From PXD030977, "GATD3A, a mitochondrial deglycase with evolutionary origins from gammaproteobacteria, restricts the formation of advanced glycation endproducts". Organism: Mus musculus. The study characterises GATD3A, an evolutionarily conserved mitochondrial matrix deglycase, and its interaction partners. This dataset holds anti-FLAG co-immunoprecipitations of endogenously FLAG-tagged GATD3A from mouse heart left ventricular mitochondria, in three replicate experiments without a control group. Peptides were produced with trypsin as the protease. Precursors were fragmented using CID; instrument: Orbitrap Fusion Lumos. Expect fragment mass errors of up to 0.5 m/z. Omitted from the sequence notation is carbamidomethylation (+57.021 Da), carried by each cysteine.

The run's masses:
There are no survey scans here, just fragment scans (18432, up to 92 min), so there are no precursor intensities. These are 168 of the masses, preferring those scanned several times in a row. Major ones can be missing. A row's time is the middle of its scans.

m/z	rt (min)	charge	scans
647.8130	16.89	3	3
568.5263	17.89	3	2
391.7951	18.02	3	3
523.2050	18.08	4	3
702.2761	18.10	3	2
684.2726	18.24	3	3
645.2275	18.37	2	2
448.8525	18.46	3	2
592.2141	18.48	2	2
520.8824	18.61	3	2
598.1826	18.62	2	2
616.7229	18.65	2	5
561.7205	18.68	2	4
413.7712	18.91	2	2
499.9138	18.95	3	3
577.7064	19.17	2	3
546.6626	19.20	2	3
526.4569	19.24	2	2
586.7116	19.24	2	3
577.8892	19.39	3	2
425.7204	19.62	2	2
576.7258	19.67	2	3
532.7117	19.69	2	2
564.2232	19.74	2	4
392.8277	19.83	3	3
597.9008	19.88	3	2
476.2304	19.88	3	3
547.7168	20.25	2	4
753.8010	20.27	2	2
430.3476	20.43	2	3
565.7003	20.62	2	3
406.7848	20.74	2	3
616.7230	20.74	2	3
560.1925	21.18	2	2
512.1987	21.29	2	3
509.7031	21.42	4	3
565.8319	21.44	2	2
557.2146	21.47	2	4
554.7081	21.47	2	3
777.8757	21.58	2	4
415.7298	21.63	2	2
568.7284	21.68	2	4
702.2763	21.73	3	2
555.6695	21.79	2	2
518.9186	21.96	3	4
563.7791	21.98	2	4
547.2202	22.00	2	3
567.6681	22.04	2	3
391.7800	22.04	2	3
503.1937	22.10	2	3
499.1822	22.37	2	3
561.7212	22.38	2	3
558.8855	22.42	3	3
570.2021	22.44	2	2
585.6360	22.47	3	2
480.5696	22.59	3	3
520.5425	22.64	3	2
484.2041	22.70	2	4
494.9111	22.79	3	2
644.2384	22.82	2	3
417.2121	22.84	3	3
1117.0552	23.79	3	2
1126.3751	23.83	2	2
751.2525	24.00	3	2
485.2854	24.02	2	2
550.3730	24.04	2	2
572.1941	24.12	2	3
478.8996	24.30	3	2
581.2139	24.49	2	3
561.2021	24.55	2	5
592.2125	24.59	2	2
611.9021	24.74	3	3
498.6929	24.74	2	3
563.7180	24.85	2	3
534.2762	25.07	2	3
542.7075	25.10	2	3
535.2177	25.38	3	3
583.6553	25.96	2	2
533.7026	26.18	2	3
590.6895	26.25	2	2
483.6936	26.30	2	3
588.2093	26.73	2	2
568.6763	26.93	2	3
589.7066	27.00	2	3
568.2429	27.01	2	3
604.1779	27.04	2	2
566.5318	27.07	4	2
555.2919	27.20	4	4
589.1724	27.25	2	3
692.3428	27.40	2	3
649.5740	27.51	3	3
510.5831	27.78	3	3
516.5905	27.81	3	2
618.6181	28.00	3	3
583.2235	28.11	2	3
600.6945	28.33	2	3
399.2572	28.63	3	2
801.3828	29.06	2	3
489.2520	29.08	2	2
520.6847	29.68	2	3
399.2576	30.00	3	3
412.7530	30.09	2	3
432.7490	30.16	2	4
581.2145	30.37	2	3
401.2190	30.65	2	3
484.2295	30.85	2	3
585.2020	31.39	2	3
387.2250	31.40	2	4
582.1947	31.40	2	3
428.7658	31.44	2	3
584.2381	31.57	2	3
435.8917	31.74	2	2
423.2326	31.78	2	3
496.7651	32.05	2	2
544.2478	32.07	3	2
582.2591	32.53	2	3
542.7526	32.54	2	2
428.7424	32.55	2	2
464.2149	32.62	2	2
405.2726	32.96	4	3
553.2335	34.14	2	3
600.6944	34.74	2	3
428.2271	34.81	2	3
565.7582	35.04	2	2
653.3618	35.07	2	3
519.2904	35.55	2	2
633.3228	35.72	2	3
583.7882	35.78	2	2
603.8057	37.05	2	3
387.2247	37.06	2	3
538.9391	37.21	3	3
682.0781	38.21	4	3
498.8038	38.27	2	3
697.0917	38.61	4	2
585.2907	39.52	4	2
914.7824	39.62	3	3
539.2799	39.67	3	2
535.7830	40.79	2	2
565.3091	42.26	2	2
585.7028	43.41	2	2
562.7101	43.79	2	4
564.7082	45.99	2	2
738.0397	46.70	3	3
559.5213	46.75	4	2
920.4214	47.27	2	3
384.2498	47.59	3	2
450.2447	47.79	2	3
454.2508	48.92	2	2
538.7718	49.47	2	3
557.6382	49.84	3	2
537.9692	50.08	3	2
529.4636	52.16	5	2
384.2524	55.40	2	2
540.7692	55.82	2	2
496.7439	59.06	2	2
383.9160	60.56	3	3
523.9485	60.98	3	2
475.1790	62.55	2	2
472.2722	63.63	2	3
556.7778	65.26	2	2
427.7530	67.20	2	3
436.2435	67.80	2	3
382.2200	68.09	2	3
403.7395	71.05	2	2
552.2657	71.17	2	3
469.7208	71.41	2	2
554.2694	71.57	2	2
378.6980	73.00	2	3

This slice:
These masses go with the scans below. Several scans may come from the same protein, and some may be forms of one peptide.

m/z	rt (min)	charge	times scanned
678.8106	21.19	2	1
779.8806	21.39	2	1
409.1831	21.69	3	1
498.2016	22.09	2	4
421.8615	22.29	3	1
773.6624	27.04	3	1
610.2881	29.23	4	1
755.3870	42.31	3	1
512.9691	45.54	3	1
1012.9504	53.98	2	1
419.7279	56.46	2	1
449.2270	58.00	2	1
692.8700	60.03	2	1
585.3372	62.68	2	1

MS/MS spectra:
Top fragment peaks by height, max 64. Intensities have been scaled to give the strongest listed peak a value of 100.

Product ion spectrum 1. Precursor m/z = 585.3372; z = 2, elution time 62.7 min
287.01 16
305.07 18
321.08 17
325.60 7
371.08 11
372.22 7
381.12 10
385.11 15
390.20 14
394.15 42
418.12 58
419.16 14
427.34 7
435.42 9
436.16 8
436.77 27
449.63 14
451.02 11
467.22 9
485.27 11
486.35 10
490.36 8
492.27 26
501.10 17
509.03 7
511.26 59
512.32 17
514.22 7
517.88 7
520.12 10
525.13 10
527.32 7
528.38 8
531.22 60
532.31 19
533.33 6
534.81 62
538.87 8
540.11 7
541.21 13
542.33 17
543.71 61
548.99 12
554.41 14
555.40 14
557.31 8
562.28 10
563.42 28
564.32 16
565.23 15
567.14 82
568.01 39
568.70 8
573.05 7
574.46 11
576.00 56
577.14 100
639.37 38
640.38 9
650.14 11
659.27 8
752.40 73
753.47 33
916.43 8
Labelled peaks: b2-H2O 287.01; b2 305.07; a3 390.20; b3 418.12; b3+i 419.16; y9²⁺ 490.36; y5 511.26; y5+i 512.32; b4-NH3 514.22; b4 531.22; b4+i 532.31; prec-H2O²⁺ 576.00; y6 639.37; y6+i 640.38; b5 659.27; y7 752.40; y7+i 753.47
Sequence: [Carbamyl]-FNIIQPGPIK [85%]
Protein: 2,4-dienoyl-CoA reductase [(3E)-enoyl-CoA-producing], mitochondrial (Decr1, Q9CQ62)

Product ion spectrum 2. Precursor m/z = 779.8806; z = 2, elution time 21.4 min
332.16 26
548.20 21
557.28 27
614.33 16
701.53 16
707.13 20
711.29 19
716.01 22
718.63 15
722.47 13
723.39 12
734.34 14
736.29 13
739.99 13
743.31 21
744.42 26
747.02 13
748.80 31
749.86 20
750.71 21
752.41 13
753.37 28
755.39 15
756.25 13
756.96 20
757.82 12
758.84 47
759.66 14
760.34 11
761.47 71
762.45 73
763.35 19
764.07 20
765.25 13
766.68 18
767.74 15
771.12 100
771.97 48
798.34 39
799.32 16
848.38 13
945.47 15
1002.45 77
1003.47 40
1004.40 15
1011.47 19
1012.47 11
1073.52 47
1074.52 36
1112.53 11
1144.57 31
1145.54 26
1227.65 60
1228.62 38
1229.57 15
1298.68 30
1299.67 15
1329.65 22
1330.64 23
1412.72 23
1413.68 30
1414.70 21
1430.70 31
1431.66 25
Labelled peaks: y3 332.16; y5 548.20; b6 557.28; b7 614.33; y6 711.29; y14²⁺ 716.01; b8-NH3 744.42; b8 761.47; prec-H2O²⁺ 771.12; y7 798.34; y7+i 799.32; b9 848.38; y8 945.47; y9 1002.45; y9+i 1003.47; b10 1011.47; b10+i 1012.47; y10 1073.52; y10+i 1074.52; b11 1112.53; y11 1144.57; y11+i 1145.54; b12 1227.65; b12+i 1228.62; b13 1298.68; b13+i 1299.67; y13 1329.65; b14 1412.72; y14-NH3 1413.68; y14-NH3+i 1414.70; y14 1430.70; y14+i 1431.66
Sequence: KTGQAAGFSYTDANK [99%]
Protein: Cytochrome c, somatic (Cycs, P62897)

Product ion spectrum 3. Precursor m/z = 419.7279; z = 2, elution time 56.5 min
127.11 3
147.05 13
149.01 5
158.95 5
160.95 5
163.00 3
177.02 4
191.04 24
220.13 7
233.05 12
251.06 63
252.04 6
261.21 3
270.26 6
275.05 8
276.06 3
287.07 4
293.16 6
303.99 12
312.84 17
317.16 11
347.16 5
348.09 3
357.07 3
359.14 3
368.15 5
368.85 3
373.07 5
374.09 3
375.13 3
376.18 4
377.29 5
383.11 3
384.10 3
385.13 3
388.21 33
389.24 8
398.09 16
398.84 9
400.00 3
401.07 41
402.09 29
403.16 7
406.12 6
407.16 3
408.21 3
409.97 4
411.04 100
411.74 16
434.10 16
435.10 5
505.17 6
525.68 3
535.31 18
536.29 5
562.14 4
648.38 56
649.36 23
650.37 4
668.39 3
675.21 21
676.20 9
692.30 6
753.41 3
Labelled peaks: y1 147.05; a1 163.00; b1 191.04; b2 303.99; y3 317.16; y4 388.21; y4+i 389.24; prec-H2O²⁺ 411.04; b3-NH3 434.10; b3-NH3+i 435.10; y5 535.31; y5+i 536.29; y6 648.38; y6+i 649.36; b6 692.30
Sequence: [Carbamyl]-M[Oxidation]IFAGIK [90%]
Protein: Cytochrome c, somatic (Cycs, P62897) (or a close relative)

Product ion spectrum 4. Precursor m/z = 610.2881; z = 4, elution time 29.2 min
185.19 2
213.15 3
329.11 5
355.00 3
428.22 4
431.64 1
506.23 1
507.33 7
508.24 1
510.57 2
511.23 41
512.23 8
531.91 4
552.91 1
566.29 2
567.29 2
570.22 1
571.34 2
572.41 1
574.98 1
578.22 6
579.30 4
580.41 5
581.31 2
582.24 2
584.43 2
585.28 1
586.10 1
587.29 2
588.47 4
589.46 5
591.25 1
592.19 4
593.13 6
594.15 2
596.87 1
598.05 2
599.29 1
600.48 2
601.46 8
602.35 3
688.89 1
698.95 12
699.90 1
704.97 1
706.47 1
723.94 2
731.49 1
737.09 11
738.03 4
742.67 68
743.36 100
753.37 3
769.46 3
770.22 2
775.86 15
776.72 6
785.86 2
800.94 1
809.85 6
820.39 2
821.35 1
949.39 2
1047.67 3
Labelled peaks: no ion series assigned
Sequence: none found

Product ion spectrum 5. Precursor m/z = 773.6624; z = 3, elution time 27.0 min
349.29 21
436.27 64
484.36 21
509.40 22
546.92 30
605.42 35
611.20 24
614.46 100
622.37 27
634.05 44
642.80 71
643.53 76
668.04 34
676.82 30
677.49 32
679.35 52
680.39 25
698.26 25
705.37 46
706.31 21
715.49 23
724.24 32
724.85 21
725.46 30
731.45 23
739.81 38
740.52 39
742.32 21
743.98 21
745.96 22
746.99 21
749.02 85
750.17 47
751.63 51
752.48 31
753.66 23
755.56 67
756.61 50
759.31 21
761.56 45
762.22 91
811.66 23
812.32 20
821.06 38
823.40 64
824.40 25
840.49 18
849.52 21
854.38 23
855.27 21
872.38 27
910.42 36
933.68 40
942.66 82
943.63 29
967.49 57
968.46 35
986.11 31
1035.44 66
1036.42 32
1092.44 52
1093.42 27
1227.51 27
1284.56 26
Labelled peaks: y3 349.29; y4 436.27; y10²⁺ 484.36; b12²⁺ 546.92; b7 611.20; y12²⁺ 614.46; y5 622.37; y13²⁺ 642.80; b14²⁺ 676.82; y6 679.35; y6+i 680.39; b8 698.26; b15²⁺ 705.37; y14-H2O²⁺ 715.49; y14²⁺ 724.24; b16²⁺ 749.02; y16²⁺ 811.66; b18-NH3²⁺ or b18-H2O²⁺ 812.32; b18²⁺ 821.06; y8 823.40; y8+i 824.40; b19-H2O²⁺ 840.49; b19²⁺ 849.52; b10-H2O 854.38; b10 872.38; y9 910.42; b20²⁺ 942.66; y10 967.49; y10+i 968.46; b21²⁺ 986.11; b11 1035.44; b11+i 1036.42; b12 1092.44; b12+i 1093.42; y12 1227.51; y13 1284.56
Sequence: HGSGSGQSSSYGPYGSGSGWSSSR [99%]
Protein: Hornerin (HRNR, Q86YZ3, Homo sapiens), a common contaminant

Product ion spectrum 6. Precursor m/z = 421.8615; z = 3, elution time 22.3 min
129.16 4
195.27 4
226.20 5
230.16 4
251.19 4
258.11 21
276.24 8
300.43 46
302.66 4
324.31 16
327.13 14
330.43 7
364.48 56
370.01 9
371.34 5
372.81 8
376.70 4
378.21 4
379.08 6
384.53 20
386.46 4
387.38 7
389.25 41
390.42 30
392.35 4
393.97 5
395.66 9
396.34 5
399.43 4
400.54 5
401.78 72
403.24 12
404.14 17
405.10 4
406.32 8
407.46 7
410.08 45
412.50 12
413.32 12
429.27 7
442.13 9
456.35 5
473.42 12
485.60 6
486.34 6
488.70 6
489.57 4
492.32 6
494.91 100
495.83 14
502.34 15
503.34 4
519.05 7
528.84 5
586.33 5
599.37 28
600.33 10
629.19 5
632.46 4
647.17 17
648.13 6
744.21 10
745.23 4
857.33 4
Labelled peaks: a2 230.16; b2 258.11; b5-H2O²⁺ 300.43; y5²⁺ 324.31; b3-NH3 370.01; y8-H2O²⁺ 494.91; b8²⁺ 502.34; y5 647.17; y5+i 648.13
Sequence: QEETEKEENK [98%]
Protein: Hornerin (HRNR, Q86YZ3, Homo sapiens), a common contaminant

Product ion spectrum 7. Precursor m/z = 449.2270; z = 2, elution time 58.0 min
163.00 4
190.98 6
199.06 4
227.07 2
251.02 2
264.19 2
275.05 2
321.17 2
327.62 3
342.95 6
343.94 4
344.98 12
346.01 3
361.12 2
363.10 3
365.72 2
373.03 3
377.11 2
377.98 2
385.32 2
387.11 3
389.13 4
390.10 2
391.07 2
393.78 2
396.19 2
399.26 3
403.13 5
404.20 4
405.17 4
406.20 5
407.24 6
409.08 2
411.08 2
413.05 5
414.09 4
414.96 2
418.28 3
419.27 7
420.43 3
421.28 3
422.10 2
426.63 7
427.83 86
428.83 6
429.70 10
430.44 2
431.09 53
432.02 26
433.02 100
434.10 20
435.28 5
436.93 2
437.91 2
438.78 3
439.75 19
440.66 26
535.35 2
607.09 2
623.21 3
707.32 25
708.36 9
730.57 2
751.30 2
Labelled peaks: no ion series assigned
Sequence: no reliable match

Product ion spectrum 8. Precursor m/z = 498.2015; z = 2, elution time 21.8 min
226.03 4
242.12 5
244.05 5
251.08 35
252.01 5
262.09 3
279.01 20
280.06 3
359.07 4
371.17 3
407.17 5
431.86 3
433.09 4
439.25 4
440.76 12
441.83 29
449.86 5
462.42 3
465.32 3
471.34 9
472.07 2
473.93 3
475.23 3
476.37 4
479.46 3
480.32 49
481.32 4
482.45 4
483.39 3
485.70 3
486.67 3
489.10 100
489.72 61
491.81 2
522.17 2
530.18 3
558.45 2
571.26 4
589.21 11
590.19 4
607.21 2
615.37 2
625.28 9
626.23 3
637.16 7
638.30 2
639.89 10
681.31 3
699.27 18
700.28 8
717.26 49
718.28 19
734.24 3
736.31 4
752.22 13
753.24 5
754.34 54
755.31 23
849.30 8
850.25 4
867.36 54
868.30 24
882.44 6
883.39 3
Labelled peaks: y2 262.09; b3-H2O 371.17; y4-NH3 475.23; prec-H2O²⁺ 489.10; y5-H2O 589.21; y5 607.21; b6 734.24; b7 849.30; b7+i 850.25
Sequence: [Carbamyl]-FPTDDDDK [50%]
Protein: Trypsin (P00761, Sus scrofa), a common contaminant, if the peptide is right

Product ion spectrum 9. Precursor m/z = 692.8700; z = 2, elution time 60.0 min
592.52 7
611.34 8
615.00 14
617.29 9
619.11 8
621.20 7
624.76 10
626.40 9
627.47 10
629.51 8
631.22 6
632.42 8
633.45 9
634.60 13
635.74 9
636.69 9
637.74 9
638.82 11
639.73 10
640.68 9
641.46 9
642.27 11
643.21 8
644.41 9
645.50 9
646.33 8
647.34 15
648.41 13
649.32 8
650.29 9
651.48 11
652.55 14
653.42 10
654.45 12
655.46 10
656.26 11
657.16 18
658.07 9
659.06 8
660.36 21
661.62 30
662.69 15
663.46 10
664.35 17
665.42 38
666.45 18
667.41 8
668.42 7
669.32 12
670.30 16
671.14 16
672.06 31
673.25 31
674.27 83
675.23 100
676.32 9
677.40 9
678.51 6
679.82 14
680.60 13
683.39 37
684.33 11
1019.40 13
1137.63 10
Labelled peaks: no ion series assigned
Sequence: unknown

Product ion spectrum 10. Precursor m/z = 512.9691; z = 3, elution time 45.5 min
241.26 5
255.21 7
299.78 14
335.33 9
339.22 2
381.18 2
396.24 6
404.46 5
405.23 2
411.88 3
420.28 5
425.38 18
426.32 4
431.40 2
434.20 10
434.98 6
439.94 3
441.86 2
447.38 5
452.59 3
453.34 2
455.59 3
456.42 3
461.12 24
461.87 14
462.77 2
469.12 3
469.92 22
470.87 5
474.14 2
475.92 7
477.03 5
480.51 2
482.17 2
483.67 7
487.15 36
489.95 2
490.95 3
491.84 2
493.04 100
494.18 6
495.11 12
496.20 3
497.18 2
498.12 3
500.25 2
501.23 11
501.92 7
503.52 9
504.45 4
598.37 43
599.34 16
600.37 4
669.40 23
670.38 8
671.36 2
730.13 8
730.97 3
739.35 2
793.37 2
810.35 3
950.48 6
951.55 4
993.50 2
Labelled peaks: no ion series assigned
Sequence: no peptide assigned

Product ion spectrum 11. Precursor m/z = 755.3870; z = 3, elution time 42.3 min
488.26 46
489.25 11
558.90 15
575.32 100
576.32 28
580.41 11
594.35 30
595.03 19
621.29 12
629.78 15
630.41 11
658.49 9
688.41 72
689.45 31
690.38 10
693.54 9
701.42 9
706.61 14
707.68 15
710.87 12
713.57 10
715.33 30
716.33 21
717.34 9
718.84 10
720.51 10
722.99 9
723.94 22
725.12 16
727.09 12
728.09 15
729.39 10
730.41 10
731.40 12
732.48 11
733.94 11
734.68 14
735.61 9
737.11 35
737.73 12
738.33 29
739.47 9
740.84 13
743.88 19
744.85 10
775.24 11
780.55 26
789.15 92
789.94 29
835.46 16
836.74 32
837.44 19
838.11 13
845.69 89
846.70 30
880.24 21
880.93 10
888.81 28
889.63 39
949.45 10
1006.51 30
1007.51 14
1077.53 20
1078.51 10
Labelled peaks: y4 488.26; y4+i 489.25; b11²⁺ 558.90; y5 575.32; y5+i 576.32; b12²⁺ 594.35; b13²⁺ 629.78; b14²⁺ 658.49; y6 688.41; y6+i 689.45; b15²⁺ 715.33; b16²⁺ 789.15; y7 835.46; b17²⁺ 845.69; y8 949.45; y9 1006.51; y9+i 1007.51; y10 1077.53; y10+i 1078.51
Sequence: VAGHPDVVINNAAGNFISPSER [90%]
Protein: 2,4-dienoyl-CoA reductase [(3E)-enoyl-CoA-producing], mitochondrial (Decr1, Q9CQ62)

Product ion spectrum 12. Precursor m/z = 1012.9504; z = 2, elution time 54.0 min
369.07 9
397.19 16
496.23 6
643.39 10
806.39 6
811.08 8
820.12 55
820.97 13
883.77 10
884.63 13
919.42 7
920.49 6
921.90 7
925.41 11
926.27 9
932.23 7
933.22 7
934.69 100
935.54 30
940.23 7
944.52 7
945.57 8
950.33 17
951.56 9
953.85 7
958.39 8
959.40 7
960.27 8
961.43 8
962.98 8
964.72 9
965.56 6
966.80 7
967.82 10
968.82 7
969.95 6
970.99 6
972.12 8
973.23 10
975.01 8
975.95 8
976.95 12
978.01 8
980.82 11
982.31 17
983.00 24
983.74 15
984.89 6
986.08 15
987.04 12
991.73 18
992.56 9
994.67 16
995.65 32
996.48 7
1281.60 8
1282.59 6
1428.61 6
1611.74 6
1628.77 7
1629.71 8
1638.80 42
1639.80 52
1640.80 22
Labelled peaks: b3-H2O 369.07; y3 397.19; y4 496.23; y5 643.39; y6 806.39; y14²⁺ 820.12; y15²⁺ 883.77; y16-H2O²⁺ 925.41; y16²⁺ 934.69; y8 950.33; b8 960.27; y11 1281.60; y11+i 1282.59; y12 1428.61; b14-NH3 1611.74; b14 1628.77; b14+i 1629.71; y14 1638.80; y14+i 1639.80
Sequence: [Carbamyl]-NTQPIM[Oxidation]DTDGSYFVYSK [85%]
Protein: Ig gamma-1 chain C region, membrane-bound form (Ighg1, P01869) (or a close relative)

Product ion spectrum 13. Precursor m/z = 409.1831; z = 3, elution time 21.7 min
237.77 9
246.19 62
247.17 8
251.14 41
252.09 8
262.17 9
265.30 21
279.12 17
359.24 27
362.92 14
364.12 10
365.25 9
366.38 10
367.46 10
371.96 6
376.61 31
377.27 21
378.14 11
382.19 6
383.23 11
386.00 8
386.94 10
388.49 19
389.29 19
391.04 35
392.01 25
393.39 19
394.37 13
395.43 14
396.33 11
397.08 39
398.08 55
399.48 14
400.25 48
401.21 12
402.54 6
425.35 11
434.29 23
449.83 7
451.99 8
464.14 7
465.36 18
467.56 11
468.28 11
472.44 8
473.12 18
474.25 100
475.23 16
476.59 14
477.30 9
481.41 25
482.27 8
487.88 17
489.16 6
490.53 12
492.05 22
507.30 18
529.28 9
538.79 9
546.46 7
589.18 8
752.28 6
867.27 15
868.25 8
Labelled peaks: y2 246.19; b3 or y3-H2O 359.24; y6²⁺ 376.61; y3 377.27; b7²⁺ or y7-H2O²⁺ 425.35; y7²⁺ 434.29; b4 474.25; y6 752.28
Sequence: NPM[Oxidation]DIFDMAR [98%]
Protein: Centrosome and spindle pole associated protein 1 (Cspp1, B2RX88)

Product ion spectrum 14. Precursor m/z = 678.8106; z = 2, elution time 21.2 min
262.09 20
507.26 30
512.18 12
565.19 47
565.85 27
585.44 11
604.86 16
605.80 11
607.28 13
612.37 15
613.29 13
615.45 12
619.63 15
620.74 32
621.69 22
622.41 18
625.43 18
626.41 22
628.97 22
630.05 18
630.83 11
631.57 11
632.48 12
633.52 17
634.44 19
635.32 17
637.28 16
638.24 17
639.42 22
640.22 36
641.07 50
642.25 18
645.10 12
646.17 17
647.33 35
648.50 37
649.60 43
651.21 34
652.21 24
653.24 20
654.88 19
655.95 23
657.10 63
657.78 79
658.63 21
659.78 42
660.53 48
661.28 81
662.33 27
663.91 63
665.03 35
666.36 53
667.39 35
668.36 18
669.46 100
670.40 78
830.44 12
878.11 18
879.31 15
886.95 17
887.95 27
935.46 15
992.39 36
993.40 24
Labelled peaks: y10²⁺ 565.19; prec-H2O²⁺ 669.46; y8 935.46; y9 992.39; y9+i 993.40
Sequence: [Carbamyl]-ALHGAQTSDEER [30%]
Protein: SRA stem-loop-interacting RNA-binding protein, mitochondrial (Slirp, Q9D8T7), if the peptide is right

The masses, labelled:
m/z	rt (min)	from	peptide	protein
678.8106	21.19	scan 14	[Carbamyl]-ALHGAQTSDEER (only a guess)	Slirp, if the peptide is right
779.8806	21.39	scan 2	KTGQAAGFSYTDANK	Cycs
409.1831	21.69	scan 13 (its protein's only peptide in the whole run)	NPM[Oxidation]DIFDMAR	Cspp1 (rests on one peptide)
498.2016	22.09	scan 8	[Carbamyl]-FPTDDDDK (uncertain)	Trypsin (P00761) of Sus scrofa, a contaminant, if the peptide is right
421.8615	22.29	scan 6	QEETEKEENK	HRNR of Homo sapiens, a contaminant
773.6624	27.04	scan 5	HGSGSGQSSSYGPYGSGSGWSSSR	HRNR of Homo sapiens, a contaminant
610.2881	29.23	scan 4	unknown	-
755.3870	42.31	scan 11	VAGHPDVVINNAAGNFISPSER	Decr1
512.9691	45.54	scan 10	unknown	-
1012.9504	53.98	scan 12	[Carbamyl]-NTQPIM[Oxidation]DTDGSYFVYSK	Ighg1 (or a close relative)
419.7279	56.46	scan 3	[Carbamyl]-M[Oxidation]IFAGIK	Cycs (or a close relative)
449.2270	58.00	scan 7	unknown	-
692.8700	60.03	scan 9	unknown	-
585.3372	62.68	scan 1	[Carbamyl]-FNIIQPGPIK	Decr1

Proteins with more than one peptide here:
- Scans 1 and 11: 2 peptides of 2,4-dienoyl-CoA reductase [(3E)-enoyl-CoA-producing], mitochondrial (Decr1, Q9CQ62). These scans cover residues 134-155 and 235-244 of its 335 residues.
- Scans 2 and 3: 2 peptides of Cytochrome c, somatic (Cycs, P62897). These scans cover residues 40-54 and 81-87 of its 105 residues. 1 of the peptides could also come from a close relative.
- Scans 5 and 6: 2 peptides of Hornerin (HRNR, Q86YZ3, Homo sapiens), a common contaminant. These scans cover residues 112-121 and 1954-1977 of its 2850 residues.